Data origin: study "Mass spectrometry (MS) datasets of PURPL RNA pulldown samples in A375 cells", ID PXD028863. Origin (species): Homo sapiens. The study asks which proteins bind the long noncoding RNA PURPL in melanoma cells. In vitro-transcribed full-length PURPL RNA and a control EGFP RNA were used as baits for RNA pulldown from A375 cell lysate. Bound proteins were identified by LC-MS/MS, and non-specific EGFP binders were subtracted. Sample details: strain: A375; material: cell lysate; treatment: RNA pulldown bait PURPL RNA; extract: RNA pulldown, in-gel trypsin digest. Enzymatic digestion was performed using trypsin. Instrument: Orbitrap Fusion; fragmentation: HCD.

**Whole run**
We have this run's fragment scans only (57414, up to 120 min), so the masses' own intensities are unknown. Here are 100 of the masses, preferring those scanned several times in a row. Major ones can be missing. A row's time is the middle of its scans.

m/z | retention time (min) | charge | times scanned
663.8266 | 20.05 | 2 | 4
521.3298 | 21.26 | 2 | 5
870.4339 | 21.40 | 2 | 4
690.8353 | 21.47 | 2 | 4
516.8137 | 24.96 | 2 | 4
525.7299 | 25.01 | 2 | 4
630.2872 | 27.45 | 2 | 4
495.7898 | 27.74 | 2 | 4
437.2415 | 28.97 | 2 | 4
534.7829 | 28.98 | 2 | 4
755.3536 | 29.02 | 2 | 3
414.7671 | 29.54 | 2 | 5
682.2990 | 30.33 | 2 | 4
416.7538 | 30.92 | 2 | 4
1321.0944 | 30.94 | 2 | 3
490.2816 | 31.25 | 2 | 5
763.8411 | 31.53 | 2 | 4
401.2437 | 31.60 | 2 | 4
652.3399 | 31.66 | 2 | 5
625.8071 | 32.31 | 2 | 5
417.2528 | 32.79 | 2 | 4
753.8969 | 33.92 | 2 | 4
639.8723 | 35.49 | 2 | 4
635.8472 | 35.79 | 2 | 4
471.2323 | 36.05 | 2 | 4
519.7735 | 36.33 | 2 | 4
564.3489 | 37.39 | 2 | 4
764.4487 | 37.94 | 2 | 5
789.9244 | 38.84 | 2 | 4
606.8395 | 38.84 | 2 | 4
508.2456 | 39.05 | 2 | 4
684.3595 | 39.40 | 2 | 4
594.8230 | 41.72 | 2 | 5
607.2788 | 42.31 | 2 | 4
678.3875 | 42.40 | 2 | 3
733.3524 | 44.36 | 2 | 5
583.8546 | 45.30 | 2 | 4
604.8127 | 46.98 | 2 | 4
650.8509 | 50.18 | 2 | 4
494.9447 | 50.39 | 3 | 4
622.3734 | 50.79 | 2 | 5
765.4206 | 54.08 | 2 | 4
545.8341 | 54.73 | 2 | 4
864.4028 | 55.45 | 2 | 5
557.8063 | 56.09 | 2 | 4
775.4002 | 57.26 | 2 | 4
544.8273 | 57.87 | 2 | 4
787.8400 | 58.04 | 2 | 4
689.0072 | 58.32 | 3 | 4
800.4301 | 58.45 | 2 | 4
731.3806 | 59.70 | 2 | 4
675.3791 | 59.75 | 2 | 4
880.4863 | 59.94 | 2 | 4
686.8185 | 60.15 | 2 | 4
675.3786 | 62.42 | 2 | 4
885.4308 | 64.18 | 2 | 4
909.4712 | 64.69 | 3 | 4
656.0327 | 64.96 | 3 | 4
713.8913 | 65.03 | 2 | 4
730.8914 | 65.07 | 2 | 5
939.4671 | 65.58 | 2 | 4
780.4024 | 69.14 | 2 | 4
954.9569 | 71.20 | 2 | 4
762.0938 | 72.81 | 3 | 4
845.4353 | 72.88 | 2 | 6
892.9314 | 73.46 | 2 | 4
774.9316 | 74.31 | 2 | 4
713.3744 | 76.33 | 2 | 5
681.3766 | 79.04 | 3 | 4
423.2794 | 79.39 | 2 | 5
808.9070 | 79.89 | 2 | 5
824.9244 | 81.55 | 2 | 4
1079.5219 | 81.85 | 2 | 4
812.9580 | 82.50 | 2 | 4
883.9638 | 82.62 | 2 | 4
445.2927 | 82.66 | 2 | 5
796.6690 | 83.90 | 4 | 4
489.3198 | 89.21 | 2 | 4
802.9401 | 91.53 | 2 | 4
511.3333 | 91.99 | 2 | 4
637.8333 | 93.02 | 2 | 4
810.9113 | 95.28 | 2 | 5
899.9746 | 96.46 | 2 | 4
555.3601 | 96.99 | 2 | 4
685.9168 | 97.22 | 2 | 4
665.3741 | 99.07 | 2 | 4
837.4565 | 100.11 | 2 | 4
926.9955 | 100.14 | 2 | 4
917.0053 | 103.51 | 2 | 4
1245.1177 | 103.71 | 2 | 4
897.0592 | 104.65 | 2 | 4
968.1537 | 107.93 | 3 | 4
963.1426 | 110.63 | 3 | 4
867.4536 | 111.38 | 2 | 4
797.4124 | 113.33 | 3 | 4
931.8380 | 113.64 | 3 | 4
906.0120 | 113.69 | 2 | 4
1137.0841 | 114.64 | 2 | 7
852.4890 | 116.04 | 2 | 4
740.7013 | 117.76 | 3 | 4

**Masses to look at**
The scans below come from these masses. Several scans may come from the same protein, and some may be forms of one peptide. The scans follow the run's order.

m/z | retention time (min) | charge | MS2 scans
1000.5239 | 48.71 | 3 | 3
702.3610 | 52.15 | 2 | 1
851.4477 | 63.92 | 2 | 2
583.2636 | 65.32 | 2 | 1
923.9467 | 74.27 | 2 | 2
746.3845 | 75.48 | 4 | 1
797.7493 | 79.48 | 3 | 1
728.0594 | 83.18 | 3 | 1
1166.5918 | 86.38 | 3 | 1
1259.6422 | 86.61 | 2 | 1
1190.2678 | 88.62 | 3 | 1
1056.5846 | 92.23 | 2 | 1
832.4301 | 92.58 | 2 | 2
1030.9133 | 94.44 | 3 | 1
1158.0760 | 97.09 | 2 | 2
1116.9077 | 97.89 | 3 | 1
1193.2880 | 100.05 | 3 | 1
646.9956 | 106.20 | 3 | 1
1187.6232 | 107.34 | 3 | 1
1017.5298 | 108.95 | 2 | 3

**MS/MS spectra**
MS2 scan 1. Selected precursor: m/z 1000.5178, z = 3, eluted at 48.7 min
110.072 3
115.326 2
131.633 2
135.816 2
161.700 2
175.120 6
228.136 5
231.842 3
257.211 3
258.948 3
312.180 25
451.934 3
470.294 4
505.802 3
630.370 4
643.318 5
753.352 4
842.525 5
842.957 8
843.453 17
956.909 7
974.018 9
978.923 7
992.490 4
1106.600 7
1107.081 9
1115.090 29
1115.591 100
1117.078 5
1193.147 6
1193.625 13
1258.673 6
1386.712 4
Rank 1: LNEQEGVPSVFNPPPSRPLQVN[Deamidated]TADHR
Conf.: long shot, 25%
Could also be: LNEQEGVPSVFN[Deamidated]PPPSRPLQVNTADHR, long shot, 15%; LNEQEGVPSVFNPPPSRPLQ[Deamidated]VNTADHR, long shot, 10%; another sequence or form, toss-up, 50%
Positional isomers that this scan does not fully resolve.
From: FAS-associated factor 2 (FAF2, Q96CS3), if the peptide is right
Annotation (top candidate): 110.072: immonium H | 175.120: y1+ | 228.136: b2+ | 312.180: y2+ | 753.352: b7-NH3+ | 843.453: y15++ | 974.018: y17++ | 1107.081: y20-NH3++ | 1115.591: y20++ | 1193.625: y22++ | 1386.712: y25++

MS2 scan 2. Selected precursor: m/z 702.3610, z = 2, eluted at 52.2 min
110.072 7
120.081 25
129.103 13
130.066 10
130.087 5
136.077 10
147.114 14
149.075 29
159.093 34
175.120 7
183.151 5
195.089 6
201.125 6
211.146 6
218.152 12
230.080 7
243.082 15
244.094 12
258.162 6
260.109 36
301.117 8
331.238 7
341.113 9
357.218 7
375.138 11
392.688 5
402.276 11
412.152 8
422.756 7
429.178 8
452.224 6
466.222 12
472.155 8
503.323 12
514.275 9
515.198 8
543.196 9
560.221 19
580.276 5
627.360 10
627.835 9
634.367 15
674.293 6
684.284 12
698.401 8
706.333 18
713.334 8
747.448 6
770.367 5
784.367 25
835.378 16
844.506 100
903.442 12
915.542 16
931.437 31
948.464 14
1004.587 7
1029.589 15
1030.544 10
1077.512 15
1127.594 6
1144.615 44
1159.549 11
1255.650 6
Rank 1: MQDNAPLMTALAK
Conf.: near certain, 99%
Could also be: none
From: Signal recognition particle receptor subunit alpha (SRPRA, P08240)
Annotation: 129.103: y1-H2O+ | 130.087: y1-NH3+ | 147.114: y1+ | 183.151: internal PL-CO | 201.125: y2-NH3+ | 211.146: internal PL | 218.152: y2+ | 230.080: internal DN | 243.082: b2-NH3+ | 244.094: internal QD | 260.109: b2+ | 301.117: internal DNA | 331.238: y3+ | 357.218: internal TALA | 375.138: b3+ | 402.276: y4+ | 422.756: y8++ | 429.178: internal QDNA | 472.155: b4-NH3+ | 503.323: y5+ | 514.275: internal PLMTA | 543.196: b5-NH3+ | 560.221: b5+ | 627.360: internal PLMTAL | 627.835: y12-H2O++ | 634.367: y6+ | 747.448: y7+ | 844.506: y8+ | 915.542: y9+ | 1029.589: y10+ | 1127.594: y11-NH3+ | 1144.615: y11+ | 1255.650: y12-NH3+

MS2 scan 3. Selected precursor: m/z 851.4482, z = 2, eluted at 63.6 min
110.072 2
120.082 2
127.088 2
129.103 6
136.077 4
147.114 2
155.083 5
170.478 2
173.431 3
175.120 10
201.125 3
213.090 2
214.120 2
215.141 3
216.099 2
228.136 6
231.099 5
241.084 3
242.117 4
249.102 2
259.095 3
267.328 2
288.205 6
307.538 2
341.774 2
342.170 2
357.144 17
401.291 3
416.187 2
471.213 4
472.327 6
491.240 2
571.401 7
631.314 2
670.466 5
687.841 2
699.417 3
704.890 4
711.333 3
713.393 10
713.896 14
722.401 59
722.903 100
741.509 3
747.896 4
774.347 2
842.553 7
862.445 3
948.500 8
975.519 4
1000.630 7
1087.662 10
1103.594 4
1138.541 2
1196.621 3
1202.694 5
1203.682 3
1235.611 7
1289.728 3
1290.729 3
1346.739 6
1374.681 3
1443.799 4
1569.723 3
Rank 1: EEPGSDSGTTAVVALIR
Conf.: near certain, 99%
Could also be: none
From: Protein phosphatase 1G (PPM1G, O15355)
Annotation: 175.120: y1+ | 231.099: a2+ | 241.084: b2-H2O+ | 242.117: internal PGS | 259.095: b2+ | 288.205: y2+ | 357.144: internal PGSD | 401.291: y3+ | 472.327: y4+ | 571.401: y5+ | 670.466: y6+ | 713.393: y15-H2O++ | 713.896: y15-NH3++ | 722.401: y15++ | 722.903: y15++ isotope | 741.509: y7+ | 842.553: y8+ | 1000.630: y10+ | 1087.662: y11+ | 1202.694: y12+ | 1289.728: y13+ | 1290.729: y13+ isotope | 1346.739: y14+ | 1443.799: y15+

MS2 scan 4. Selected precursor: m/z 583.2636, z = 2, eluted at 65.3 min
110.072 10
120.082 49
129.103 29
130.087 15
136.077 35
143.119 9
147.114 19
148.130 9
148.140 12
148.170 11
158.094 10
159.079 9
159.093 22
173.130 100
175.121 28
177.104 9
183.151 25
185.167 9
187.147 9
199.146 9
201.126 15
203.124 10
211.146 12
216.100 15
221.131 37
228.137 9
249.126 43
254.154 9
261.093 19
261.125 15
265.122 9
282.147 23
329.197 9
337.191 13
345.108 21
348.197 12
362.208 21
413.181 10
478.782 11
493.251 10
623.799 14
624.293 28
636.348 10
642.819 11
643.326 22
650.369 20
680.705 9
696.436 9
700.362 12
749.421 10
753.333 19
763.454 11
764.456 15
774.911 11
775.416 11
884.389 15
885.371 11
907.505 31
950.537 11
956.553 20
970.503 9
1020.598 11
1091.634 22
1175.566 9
Rank 1: [Gln->pyro-Glu]-QAVMEMMSQK
Conf.: very likely, 90%
Could also be: none
From: Prefoldin subunit 5 (PFDN5, Q99471)
Annotation: 129.103: y1-H2O+ | 130.087: y1-NH3+ | 147.114: y1+ | 254.154: a3+ | 265.122: b3-NH3+ | 282.147: b3+ | 362.208: y3+ | 413.181: b4+ | 493.251: y4+ | 624.293: y5+ | 753.333: y6+ | 884.389: y7+

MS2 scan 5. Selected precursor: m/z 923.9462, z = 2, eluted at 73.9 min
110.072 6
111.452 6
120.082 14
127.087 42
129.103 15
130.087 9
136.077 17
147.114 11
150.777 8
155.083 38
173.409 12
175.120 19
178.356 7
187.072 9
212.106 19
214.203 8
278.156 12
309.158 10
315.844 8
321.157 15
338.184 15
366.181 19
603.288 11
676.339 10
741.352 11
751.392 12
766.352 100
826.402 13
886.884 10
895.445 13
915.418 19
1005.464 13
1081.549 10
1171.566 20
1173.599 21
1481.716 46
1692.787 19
Rank 1: GPPNPNVEYIPFDEMK
Conf.: very likely, 90%
Could also be: none
From: Serine/threonine-protein phosphatase 4 regulatory subunit 2 (PPP4R2, Q9NY27)
Annotation: 120.082: immonium F | 127.087: a2+ | 129.103: y1-H2O+ | 130.087: y1-NH3+ | 136.077: immonium Y | 147.114: y1+ | 155.083: b2+ | 212.106: internal PN | 278.156: y2+ | 309.158: internal PPN | 338.184: a4+ | 366.181: b4+ | 676.339: b7+ | 741.352: y12++ | 766.352: y6+ | 895.445: y15++ | 1081.549: b10+ | 1481.716: y12+ | 1692.787: y14+

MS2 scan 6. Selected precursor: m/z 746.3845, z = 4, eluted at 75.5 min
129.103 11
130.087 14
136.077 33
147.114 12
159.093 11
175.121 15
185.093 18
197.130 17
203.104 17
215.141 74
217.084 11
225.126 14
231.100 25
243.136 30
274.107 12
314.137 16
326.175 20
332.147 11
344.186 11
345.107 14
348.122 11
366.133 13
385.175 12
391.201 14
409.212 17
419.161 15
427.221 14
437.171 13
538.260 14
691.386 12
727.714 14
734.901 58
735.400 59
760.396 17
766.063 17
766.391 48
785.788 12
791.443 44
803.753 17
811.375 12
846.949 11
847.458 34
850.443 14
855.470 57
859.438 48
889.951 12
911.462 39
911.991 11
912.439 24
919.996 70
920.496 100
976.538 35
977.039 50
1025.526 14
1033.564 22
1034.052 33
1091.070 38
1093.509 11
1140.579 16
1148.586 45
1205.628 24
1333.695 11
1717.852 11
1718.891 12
Rank 1: ELTTEIDNN[Deamidated]IEQISSYKSEITELRR
Conf.: likely, 65%
Could also be: ELTTEIDN[Deamidated]NIEQISSYKSEITELRR, long shot, 35%
Positional isomers that this scan does not fully resolve.
From: Keratin, type I cytoskeletal 10 (KRT10, P13645) (or a close relative), a common contaminant
Annotation (top candidate): 136.077: immonium Y | 175.121: y1+ | 185.093: internal TT-H2O | 203.104: internal TT | 215.141: a2+ | 217.084: internal SE | 225.126: b2-H2O+ | 231.100: internal TE | 243.136: b2+ | 314.137: internal TTE-H2O | 326.175: b3-H2O+ | 332.147: internal TTE | 344.186: b3+ | 345.107: internal DNN[Deamidated] | 427.221: b4-H2O+ | 691.386: y11++ | 727.714: y18+++ | 734.901: y12++ | 735.400: y12++ isotope | 766.063: y19+++ | 791.443: y13++ | 803.753: y20+++ | 846.949: y14-NH3++ | 855.470: y14++ | 919.996: y15++ | 920.496: y15++ isotope | 976.538: y16++ | 977.039: y16++ isotope | 1025.526: y17-NH3++ | 1034.052: y17++ | 1091.070: y18++ | 1148.586: y19++

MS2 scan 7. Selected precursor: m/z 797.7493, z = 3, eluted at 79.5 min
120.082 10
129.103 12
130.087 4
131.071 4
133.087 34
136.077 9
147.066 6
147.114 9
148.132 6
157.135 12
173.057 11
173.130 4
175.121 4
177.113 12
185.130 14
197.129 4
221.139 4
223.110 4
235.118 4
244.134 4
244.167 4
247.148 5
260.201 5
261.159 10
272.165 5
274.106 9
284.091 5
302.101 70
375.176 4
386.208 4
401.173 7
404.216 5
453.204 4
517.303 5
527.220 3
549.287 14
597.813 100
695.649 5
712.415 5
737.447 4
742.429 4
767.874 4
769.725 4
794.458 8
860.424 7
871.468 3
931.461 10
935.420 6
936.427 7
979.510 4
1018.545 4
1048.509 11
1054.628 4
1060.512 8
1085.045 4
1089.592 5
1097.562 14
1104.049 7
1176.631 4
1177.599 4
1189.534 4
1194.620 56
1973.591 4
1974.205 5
Rank 1: LASYLDKVQALEEANNDLE[Methyl]NK
Conf.: very likely, 90%
Could also be: none
From: Keratin, type I cytoskeletal 9 (KRT9, P35527) (or a close relative), a common contaminant
Annotation: 129.103: y1-H2O+ | 130.087: y1-NH3+ | 136.077: immonium Y | 147.114: y1+ | 157.135: a2+ | 185.130: b2+ | 244.134: y2-NH3+ | 244.167: a3+ | 261.159: y2+ | 272.165: b3+ | 386.208: y3-H2O+ | 404.216: y3+ | 517.303: y4+ | 860.424: y7+ | 931.461: y8+ | 1018.545: b9+ | 1060.512: y18++ | 1089.592: b10+ | 1104.049: y19++ | 1189.534: y10+

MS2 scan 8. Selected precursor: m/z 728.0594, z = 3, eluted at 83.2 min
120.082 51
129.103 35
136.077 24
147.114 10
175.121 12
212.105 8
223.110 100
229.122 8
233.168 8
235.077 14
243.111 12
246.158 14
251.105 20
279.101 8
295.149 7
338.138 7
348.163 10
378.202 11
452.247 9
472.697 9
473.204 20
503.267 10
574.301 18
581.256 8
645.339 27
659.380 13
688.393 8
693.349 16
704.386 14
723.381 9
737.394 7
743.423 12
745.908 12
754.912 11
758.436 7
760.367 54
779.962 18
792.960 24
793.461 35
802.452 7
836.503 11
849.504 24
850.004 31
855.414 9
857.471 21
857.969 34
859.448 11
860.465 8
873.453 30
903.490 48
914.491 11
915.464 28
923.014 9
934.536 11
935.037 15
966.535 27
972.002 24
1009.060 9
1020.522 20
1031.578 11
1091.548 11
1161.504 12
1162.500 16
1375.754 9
Rank 1: SYSM[Oxidation]IVNNLLKPISVEGSSK
Conf.: near certain, 99%
Could also be: none
From: Calcyclin-binding protein (CACYBP, Q9HB71)
Annotation: 129.103: y1-H2O+ | 136.077: immonium Y | 147.114: y1+ | 223.110: a2+ | 251.105: b2+ | 295.149: y6-NH3++ | 338.138: b3+ | 348.163: internal SM[Oxidation]I | 378.202: y4+ | 452.247: y9++ | 693.349: y7+ | 743.423: y14++ | 792.960: y15++ | 793.461: y15++ isotope | 849.504: y16++ | 850.004: y16++ isotope | 903.490: y9+ | 923.014: y17++ | 934.536: y18-CH4SO++ | 935.037: y18-CH4SO++ isotope | 966.535: y18++ | 1031.578: y10+
Further peaks fit a co-eluting peptide: MPPYDEQTQAFIDAAQEAR (3+, m/z 727.68): 175.121: y1+ | 246.158: y2+ | 574.301: y5+ | 645.339: y6+ | 760.367: y7+ | 873.453: y8+ | 1020.522: y9+ | 1161.504: b10+

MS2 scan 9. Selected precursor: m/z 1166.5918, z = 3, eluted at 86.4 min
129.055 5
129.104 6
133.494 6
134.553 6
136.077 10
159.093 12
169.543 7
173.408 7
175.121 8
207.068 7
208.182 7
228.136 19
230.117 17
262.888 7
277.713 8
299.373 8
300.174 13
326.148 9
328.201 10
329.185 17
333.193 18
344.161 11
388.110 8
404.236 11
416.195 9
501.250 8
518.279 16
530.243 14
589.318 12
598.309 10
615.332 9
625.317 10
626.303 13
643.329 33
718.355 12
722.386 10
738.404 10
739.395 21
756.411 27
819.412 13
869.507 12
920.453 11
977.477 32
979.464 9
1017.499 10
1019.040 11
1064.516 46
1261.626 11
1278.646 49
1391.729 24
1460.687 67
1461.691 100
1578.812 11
Rank 1: TTWSGQYVGGAEARINTQWLLTSGTTEANAWK
Conf.: very likely, 90%
Could also be: none
From: Streptavidin (P22629, Streptomyces avidinii), a common contaminant
Annotation: 129.104: y1-H2O+ | 136.077: immonium Y | 159.093: immonium W | 326.148: internal NTQ-H2O | 329.185: internal INT | 333.193: y2+ | 344.161: internal NTQ | 404.236: y3+ | 416.195: internal TQW | 501.250: y4-NH3+ | 518.279: y4+ | 530.243: internal NTQW | 589.318: y5+ | 718.355: y6+ | 819.412: y7+ | 920.453: y8+ | 977.477: y9+ | 1017.499: y18++ | 1064.516: y10+ | 1261.626: y12-NH3+ | 1278.646: y12+ | 1391.729: y13+

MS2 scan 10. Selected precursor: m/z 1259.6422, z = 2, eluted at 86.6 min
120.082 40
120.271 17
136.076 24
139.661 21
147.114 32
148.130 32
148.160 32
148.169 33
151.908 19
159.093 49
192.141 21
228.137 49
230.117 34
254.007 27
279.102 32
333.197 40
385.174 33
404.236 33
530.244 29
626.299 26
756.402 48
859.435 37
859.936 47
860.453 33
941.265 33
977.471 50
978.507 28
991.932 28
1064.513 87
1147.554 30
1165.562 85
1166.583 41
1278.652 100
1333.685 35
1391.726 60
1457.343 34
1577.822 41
Against scan 9, the neutral mass is about 979.48 Da lighter. The peaks in common include that scan's y2+, y3+, y9+, y10+, y12+ and y13+.
Rank 1: GAEARINTQWLLTSGTTEANAWK
Conf.: very likely, 90%
Could also be: none
From: Streptavidin (P22629, Streptomyces avidinii), a common contaminant
Annotation: 147.114: y1+ | 159.093: immonium W | 228.137: internal IN | 230.117: a3+ | 333.197: y2+ | 404.236: y3+ | 530.244: internal NTQW | 977.471: y9+ | 1064.513: y10+ | 1147.554: y11-H2O+ | 1165.562: y11+ | 1278.652: y12+ | 1391.726: y13+ | 1577.822: y14+

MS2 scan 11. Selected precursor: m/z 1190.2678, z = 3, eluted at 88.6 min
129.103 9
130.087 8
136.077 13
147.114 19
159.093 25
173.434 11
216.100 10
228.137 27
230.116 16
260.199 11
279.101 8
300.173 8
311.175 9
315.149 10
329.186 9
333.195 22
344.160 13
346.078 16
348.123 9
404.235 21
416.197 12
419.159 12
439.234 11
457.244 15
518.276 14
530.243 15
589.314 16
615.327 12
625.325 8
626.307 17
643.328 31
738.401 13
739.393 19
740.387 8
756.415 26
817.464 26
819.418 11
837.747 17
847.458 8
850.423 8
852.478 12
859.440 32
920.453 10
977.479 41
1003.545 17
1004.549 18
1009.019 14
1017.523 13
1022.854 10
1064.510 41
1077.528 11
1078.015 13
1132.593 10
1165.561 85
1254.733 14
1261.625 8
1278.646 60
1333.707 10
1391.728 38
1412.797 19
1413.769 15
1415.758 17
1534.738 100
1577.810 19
Against scan 9, the neutral mass is about 71.03 Da heavier. Recurring here: that scan's y4+, y5+, y8+, y9+, y10+, y12+, y13+ and y18++.
Rank 1: ATTWSGQYVGGAEARINTQWLLTSGTTEANAWK
Conf.: very likely, 90%
Could also be: none
From: Streptavidin (P22629, Streptomyces avidinii), a common contaminant
Annotation: 129.103: y1-H2O+ | 130.087: y1-NH3+ | 136.077: immonium Y | 147.114: y1+ | 159.093: immonium W | 311.175: internal INT-H2O | 329.186: internal INT | 333.195: y2+ | 344.160: internal NTQ | 404.235: y3+ | 416.197: internal TQW | 457.244: internal INTQ | 518.276: y4+ | 530.243: internal NTQW | 589.314: y5+ | 920.453: y8+ | 977.479: y9+ | 1009.019: y18-NH3++ | 1017.523: y18++ | 1064.510: y10+ | 1165.561: y11+ | 1261.625: y12-NH3+ | 1278.646: y12+ | 1391.728: y13+ | 1577.810: y14+

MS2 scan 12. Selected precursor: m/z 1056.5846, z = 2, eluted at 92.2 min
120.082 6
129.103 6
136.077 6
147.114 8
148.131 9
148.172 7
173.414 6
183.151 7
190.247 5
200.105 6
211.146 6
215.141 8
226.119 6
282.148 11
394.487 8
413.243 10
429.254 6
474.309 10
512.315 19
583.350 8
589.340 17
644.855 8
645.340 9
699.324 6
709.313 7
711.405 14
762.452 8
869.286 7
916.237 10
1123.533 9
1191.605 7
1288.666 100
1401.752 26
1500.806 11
Rank 1: AQPTTLVLPPQYVDDVISR
Conf.: very likely, 90%
Could also be: none
From: Mediator of RNA polymerase II transcription subunit 27 (MED27, Q6P2C8)
Annotation: 136.077: immonium Y | 183.151: internal LP-CO | 200.105: b2+ | 211.146: internal LP | 215.141: internal TL | 226.119: internal QP | 413.243: internal PTTL | 474.309: y4+ | 512.315: internal PTTLV | 589.340: y5+ | 711.405: b7+ | 1191.605: y10+ | 1288.666: y11+ | 1401.752: y12+ | 1500.806: y13+

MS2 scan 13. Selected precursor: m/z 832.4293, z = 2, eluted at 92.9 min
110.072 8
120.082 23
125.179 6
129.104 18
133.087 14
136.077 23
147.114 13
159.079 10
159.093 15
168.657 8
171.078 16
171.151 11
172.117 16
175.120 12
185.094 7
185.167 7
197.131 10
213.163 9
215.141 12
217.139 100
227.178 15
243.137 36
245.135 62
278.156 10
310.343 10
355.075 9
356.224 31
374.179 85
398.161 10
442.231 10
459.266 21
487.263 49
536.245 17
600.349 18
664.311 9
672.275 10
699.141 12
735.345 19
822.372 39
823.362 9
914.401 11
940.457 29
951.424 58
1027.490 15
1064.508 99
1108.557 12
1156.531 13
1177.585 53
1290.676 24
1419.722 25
Rank 1: LMELNMEIRDMIR
Conf.: very likely, 90%
Could also be: none
From: Protein furry homolog (FRY, Q5TBA9)
Annotation: 175.120: y1+ | 217.139: a2+ | 245.135: b2+ | 374.179: b3+ | 459.266: a4+ | 487.263: b4+ | 1177.585: y9+ | 1290.676: y10+ | 1419.722: y11+

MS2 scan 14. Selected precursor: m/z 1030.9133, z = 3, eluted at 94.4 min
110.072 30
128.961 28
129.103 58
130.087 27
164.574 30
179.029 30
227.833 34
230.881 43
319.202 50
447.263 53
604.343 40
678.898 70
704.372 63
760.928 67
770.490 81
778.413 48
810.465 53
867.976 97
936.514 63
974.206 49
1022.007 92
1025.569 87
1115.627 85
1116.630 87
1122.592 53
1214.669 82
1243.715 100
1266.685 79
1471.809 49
Rank 1: VAIEHLDKISDSVLVDIKDTEPLIQTAK
Conf.: very likely, 90%
Could also be: none
From: T-complex protein 1 subunit epsilon (CCT5, P48643)
Annotation: 110.072: immonium H | 129.103: y1-H2O+ | 130.087: y1-NH3+ | 319.202: y3+ | 447.263: y4+ | 678.898: y12++ | 704.372: b13++ | 760.928: b14++ | 770.490: y7+ | 778.413: b7+ | 810.465: b15++ | 867.976: b16++ | 936.514: y25+++ | 974.206: y26+++ | 1115.627: y10+ | 1116.630: y10+ isotope | 1214.669: y22++ | 1243.715: y11+ | 1471.809: y13+

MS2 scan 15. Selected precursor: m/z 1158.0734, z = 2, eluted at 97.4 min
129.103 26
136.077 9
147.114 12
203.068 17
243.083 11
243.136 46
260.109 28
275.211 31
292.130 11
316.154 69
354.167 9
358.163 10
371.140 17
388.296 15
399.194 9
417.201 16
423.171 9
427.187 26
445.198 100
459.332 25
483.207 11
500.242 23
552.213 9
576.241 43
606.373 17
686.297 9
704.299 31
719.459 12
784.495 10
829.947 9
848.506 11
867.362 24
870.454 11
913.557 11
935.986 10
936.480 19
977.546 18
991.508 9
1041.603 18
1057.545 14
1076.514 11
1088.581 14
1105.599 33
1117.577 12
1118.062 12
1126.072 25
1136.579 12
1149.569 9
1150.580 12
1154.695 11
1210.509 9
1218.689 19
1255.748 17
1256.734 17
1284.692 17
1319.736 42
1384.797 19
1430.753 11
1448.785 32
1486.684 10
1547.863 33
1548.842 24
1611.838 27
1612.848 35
Rank 1: SDLEMQYETLQEELM[Oxidation]ALKK
Conf.: near certain, 99%
Could also be: none
From: Keratin, type I cytoskeletal 9 (KRT9, P35527) (or a close relative), a common contaminant
Annotation: 129.103: y1-H2O+ | 136.077: immonium Y | 147.114: y1+ | 203.068: b2+ | 243.136: internal LE | 260.109: internal MQ | 275.211: y2+ | 292.130: internal QY | 316.154: b3+ | 358.163: internal DLE | 388.296: y3+ | 417.201: a4+ | 423.171: internal MQY | 427.187: b4-H2O+ | 445.198: b4+ | 459.332: y4+ | 500.242: internal LQEE | 576.241: b5+ | 606.373: y5+ | 686.297: b6-H2O+ | 704.299: b6+ | 719.459: y6+ | 784.495: y7-CH4SO+ | 848.506: y7+ | 867.362: b7+ | 870.454: y14++ | 935.986: y15++ | 936.480: y15++ isotope | 977.546: y8+ | 991.508: y16-H2O++ | 1041.603: y9-CH4SO+ | 1076.514: b18-NH3++ | 1088.581: y9-NH3+ | 1105.599: y9+ | 1126.072: p-CH4SO++ | 1149.569: p-NH3++ | 1154.695: y10-CH4SO+ | 1218.689: y10+ | 1319.736: y11+ | 1430.753: y12-H2O+ | 1448.785: y12+ | 1611.838: y13+ | 1612.848: y13+ isotope

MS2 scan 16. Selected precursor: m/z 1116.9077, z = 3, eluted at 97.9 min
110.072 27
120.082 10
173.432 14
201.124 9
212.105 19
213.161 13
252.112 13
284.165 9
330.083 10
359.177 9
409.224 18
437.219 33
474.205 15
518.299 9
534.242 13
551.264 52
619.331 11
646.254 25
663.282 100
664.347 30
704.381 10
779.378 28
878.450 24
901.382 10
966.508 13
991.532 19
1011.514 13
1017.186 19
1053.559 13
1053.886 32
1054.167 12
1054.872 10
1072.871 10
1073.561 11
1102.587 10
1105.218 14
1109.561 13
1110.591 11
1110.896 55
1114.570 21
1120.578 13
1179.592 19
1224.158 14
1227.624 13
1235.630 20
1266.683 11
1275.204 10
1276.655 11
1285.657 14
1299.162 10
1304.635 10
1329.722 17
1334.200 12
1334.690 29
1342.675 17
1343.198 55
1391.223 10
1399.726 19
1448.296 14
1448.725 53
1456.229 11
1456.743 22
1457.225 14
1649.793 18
Rank 1: no peptide assigned

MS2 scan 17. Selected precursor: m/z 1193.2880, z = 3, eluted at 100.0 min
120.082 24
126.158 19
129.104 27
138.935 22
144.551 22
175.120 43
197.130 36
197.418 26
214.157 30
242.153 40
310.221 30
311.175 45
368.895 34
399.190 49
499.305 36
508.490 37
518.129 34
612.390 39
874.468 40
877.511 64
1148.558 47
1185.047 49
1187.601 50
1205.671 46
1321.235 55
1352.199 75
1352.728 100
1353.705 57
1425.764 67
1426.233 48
Rank 1: QLSPTEAFPVLVGDM[Oxidation]DN[Deamidated]SGSLNAQVIHQLGPGLR
Conf.: long shot, 15%
Could also be: QLSPTEAFPVLVGDM[Oxidation]DNSGSLN[Deamidated]AQVIHQLGPGLR, long shot, 15%; QLSPTEAFPVLVGDM[Oxidation]DNSGSLNAQVIHQLGPGLR as its M+1 isotope, long shot, 15%; QLSPTEAFPVLVGDM[Oxidation]DNSGSLNAQ[Deamidated]VIHQLGPGLR, long shot, 5%; another sequence or form, toss-up, 50%
From: Mitochondrial import receptor subunit TOM40 homolog (TOMM40, O96008), if the peptide is right
Annotation (top candidate): 120.082: immonium F | 175.120: y1+ | 214.157: a2+ | 242.153: b2+ | 311.175: b3-H2O+ | 399.190: internal PTEA | 499.305: y5+ | 612.390: y6+ | 877.511: y8+ | 1148.558: y22++ | 1187.601: p-NH3+++ | 1426.233: y27++

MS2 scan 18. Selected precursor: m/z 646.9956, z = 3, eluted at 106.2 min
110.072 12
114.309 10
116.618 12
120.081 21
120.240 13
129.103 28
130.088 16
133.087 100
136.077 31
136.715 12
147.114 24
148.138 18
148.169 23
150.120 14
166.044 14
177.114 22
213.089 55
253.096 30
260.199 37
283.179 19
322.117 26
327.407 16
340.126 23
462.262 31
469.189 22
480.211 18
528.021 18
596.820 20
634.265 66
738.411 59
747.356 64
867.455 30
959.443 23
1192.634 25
Rank 1: DHSFFIPDIEYLSDIK
Conf.: near certain, 99%
Could also be: none
From: Cytoplasmic 60S subunit biogenesis factor ZNF622 (ZNF622, Q969S3)
Annotation: 110.072: immonium H | 120.081: immonium F | 129.103: y1-H2O+ | 130.088: y1-NH3+ | 136.077: immonium Y | 147.114: y1+ | 213.089: internal PD | 253.096: b2+ | 260.199: y2+ | 322.117: b3-H2O+ | 340.126: b3+ | 462.262: y4+ | 469.189: b4-H2O+ | 596.820: y10++ | 634.265: b5+ | 738.411: y6+ | 747.356: b6+ | 867.455: y7+ | 959.443: b8+ | 1192.634: y10+

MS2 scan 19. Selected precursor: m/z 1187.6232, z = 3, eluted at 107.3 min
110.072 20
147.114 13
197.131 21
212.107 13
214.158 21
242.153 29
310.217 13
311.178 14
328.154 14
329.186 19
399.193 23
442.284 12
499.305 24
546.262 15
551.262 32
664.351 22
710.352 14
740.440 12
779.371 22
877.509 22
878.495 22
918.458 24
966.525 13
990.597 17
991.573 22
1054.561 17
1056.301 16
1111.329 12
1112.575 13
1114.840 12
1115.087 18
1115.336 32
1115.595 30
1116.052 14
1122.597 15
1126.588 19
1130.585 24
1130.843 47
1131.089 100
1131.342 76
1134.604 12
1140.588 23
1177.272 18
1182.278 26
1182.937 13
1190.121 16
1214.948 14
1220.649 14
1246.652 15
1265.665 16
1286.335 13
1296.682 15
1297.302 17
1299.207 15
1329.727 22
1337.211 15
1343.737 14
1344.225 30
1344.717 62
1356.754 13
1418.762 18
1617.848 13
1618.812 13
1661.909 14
Rank 1: QLSPTEAFPVLVGDMDNSGSLNAQVIHQLGPGLR
Conf.: toss-up, 60%
Could also be: another sequence or form, toss-up, 40%
From: Mitochondrial import receptor subunit TOM40 homolog (TOMM40, O96008), if the peptide is right
Annotation: 110.072: immonium H | 214.158: a2+ | 242.153: b2+ | 311.178: b3-H2O+ | 329.186: b3+ | 442.284: y4+ | 499.305: y5+ | 710.352: b7-NH3+ | 877.509: y8+ | 990.597: y9+ | 1344.225: y26++ | 1344.717: y26++ isotope

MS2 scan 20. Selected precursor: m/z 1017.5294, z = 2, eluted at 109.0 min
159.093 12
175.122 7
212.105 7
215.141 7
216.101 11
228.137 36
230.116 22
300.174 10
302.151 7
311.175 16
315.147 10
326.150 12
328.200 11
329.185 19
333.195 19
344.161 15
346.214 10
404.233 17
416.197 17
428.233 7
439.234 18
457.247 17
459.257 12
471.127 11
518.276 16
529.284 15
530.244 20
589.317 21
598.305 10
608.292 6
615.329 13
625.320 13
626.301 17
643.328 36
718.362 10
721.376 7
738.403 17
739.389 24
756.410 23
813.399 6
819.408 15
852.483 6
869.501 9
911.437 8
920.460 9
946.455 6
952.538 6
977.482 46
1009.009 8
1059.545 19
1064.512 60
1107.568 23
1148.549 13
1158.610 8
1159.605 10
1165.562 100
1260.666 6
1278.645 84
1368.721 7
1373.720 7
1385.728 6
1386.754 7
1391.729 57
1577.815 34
Against scan 10, this peptide measures about 484.23 Da lighter. Shared peaks include scan 10's y2+, y3+, y9+, y10+, y11+, y12+, y13+ and y14+.
Rank 1: INTQWLLTSGTTEANAWK
Conf.: near certain, 99%
Could also be: none
From: Streptavidin (P22629, Streptomyces avidinii), a common contaminant
Annotation: 159.093: immonium W | 212.105: internal TQ-H2O | 215.141: internal LT | 216.101: internal NT | 228.137: b2+ | 230.116: internal TQ | 300.174: internal WL | 311.175: b3-H2O+ | 315.147: internal QW | 326.150: internal NTQ-H2O | 329.185: b3+ | 333.195: y2+ | 344.161: internal NTQ | 404.233: y3+ | 416.197: internal TQW | 428.233: internal QWL | 439.234: b4-H2O+ | 457.247: b4+ | 518.276: y4+ | 529.284: internal TQWL | 530.244: internal NTQW | 589.317: y5+ | 615.329: a5+ | 625.320: b5-H2O+ | 626.301: b5-NH3+ | 643.328: b5+ | 718.362: y6+ | 738.403: b6-H2O+ | 739.389: b6-NH3+ | 756.410: b6+ | 819.408: y7+ | 869.501: b7+ | 920.460: y8+ | 952.538: b8-H2O+ | 977.482: y9+ | 1009.009: p-NH3++ | 1064.512: y10+ | 1165.562: y11+ | 1278.645: y12+ | 1373.720: y13-H2O+ | 1391.729: y13+ | 1577.815: y14+

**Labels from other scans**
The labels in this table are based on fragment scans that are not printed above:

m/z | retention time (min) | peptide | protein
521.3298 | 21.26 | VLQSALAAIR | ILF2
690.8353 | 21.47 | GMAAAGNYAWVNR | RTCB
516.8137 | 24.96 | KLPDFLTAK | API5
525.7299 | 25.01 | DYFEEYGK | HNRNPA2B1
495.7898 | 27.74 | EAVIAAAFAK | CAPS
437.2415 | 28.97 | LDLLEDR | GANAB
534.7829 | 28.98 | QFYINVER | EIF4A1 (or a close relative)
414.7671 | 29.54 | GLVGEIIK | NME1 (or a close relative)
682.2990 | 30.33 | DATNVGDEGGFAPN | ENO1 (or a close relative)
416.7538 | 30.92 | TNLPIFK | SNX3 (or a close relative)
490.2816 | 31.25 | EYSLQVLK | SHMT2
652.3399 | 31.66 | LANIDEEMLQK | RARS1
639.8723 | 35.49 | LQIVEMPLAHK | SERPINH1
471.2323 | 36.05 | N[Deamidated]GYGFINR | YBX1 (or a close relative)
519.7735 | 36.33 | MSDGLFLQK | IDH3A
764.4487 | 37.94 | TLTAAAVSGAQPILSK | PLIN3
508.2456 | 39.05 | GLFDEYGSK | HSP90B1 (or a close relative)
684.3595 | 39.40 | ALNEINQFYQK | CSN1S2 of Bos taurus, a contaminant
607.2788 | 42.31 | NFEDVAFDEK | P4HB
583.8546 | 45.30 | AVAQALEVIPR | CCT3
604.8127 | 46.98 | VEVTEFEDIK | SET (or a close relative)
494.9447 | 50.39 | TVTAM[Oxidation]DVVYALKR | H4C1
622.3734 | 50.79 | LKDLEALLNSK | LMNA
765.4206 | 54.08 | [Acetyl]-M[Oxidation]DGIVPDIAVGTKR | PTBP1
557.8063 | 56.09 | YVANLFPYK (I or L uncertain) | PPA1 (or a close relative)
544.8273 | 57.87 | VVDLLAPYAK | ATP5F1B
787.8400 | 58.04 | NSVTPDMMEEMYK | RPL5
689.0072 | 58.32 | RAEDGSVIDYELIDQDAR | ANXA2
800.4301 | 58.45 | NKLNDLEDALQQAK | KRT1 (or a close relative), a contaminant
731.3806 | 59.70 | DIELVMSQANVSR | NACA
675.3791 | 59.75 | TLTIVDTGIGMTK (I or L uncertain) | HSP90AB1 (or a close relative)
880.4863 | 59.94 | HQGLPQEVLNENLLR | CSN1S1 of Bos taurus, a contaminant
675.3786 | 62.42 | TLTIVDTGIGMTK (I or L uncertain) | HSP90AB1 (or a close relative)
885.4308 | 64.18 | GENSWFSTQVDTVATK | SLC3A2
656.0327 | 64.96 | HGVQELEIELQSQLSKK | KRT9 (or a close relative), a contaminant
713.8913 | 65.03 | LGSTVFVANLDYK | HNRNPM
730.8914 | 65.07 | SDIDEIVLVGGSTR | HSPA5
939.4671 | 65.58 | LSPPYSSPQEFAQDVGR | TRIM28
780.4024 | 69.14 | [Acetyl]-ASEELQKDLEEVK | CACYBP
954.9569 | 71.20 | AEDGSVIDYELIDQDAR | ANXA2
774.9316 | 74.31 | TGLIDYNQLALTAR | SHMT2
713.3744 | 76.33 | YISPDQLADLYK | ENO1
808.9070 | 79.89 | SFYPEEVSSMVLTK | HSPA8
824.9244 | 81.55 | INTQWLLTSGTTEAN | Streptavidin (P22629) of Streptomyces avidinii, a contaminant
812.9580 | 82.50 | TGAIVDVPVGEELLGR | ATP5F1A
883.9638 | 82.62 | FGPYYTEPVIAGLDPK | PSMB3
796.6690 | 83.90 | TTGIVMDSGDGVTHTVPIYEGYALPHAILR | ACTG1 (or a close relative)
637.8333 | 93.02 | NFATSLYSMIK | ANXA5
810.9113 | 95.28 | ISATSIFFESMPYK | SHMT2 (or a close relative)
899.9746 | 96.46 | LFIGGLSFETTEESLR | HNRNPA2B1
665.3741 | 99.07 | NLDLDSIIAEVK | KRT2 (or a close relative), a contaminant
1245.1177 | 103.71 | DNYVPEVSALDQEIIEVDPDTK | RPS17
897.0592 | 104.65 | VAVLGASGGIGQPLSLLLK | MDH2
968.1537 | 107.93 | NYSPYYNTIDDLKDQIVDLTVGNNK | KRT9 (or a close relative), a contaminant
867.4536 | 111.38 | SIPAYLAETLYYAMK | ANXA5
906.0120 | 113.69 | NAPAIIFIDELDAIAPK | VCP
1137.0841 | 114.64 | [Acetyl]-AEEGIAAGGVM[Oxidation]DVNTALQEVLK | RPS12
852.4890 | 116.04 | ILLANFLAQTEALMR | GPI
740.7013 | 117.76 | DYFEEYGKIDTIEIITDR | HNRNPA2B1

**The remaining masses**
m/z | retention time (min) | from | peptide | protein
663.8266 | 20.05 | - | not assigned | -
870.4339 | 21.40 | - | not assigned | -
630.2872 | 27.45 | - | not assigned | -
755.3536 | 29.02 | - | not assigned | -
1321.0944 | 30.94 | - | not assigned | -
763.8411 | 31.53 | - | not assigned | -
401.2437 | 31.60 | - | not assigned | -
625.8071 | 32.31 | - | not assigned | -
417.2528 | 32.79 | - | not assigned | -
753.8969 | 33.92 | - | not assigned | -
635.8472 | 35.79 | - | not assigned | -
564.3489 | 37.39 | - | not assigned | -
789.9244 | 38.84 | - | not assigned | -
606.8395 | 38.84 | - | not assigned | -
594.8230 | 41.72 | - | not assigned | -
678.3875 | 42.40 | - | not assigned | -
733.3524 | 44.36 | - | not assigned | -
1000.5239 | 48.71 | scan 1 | LNEQEGVPSVFNPPPSRPLQVN[Deamidated]TADHR (only a guess) | FAF2, if the peptide is right
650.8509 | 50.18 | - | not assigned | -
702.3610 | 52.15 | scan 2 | MQDNAPLMTALAK | SRPRA
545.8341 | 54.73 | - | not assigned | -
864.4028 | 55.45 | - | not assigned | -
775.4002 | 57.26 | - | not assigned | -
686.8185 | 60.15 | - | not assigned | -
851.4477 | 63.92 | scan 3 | EEPGSDSGTTAVVALIR | PPM1G
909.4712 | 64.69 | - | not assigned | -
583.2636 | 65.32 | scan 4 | [Gln->pyro-Glu]-QAVMEMMSQK | PFDN5
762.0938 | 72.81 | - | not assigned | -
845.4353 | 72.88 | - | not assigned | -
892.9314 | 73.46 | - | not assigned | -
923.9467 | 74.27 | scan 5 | GPPNPNVEYIPFDEMK | PPP4R2
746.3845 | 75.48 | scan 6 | ELTTEIDNN[Deamidated]IEQISSYKSEITELRR (site uncertain) | KRT10 (or a close relative), a contaminant
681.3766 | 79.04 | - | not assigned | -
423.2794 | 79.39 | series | probably a PEG-type polymer or detergent, in a series 44.026 Da apart in neutral mass | -
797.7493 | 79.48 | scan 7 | LASYLDKVQALEEANNDLE[Methyl]NK | KRT9 (or a close relative), a contaminant
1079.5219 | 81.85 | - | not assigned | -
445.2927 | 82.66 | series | probably a PEG-type polymer or detergent, in a series 44.026 Da apart in neutral mass | -
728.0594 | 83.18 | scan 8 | SYSM[Oxidation]IVNNLLKPISVEGSSK | CACYBP
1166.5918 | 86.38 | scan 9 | TTWSGQYVGGAEARINTQWLLTSGTTEANAWK | Streptavidin (P22629) of Streptomyces avidinii, a contaminant
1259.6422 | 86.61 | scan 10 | GAEARINTQWLLTSGTTEANAWK | Streptavidin (P22629) of Streptomyces avidinii, a contaminant
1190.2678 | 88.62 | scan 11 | ATTWSGQYVGGAEARINTQWLLTSGTTEANAWK | Streptavidin (P22629) of Streptomyces avidinii, a contaminant
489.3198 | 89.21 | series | probably a PEG-type polymer or detergent, in a series 44.026 Da apart in neutral mass | -
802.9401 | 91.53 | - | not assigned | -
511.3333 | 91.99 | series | probably a PEG-type polymer or detergent, in a series 44.026 Da apart in neutral mass | -
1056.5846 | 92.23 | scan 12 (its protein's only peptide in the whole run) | AQPTTLVLPPQYVDDVISR | MED27 (rests on one peptide)
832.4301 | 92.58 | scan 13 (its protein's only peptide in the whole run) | LMELNMEIRDMIR | FRY (rests on one peptide)
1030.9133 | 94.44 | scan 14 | VAIEHLDKISDSVLVDIKDTEPLIQTAK | CCT5
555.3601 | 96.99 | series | probably a PEG-type polymer or detergent, in a series 44.026 Da apart in neutral mass | -
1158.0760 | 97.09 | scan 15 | SDLEMQYETLQEELM[Oxidation]ALKK | KRT9 (or a close relative), a contaminant
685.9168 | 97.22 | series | probably a PEG-type polymer or detergent, in a series 44.026 Da apart in neutral mass | -
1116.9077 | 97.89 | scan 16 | not assigned | -
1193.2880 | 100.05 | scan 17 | QLSPTEAFPVLVGDM[Oxidation]DN[Deamidated]SGSLNAQVIHQLGPGLR (only a guess) | TOMM40, if the peptide is right
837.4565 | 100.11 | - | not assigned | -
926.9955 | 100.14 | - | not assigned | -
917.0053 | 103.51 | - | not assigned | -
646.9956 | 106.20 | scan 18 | DHSFFIPDIEYLSDIK | ZNF622
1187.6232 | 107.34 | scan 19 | QLSPTEAFPVLVGDMDNSGSLNAQVIHQLGPGLR (uncertain) | TOMM40, if the peptide is right
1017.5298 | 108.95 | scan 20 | INTQWLLTSGTTEANAWK | Streptavidin (P22629) of Streptomyces avidinii, a contaminant
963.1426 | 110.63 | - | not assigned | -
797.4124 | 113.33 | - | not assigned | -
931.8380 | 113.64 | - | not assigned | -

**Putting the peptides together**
- Scans 7 and 15: 2 peptides of Keratin, type I cytoskeletal 9 (KRT9, P35527), a common contaminant. These scans cover residues 164-184 and 272-290 of its 623 residues.
- Scans 9, 10, 11 and 20: 4 peptides of Streptavidin (P22629, Streptomyces avidinii), a common contaminant. These scans cover residues 113-145 of its 183 residues.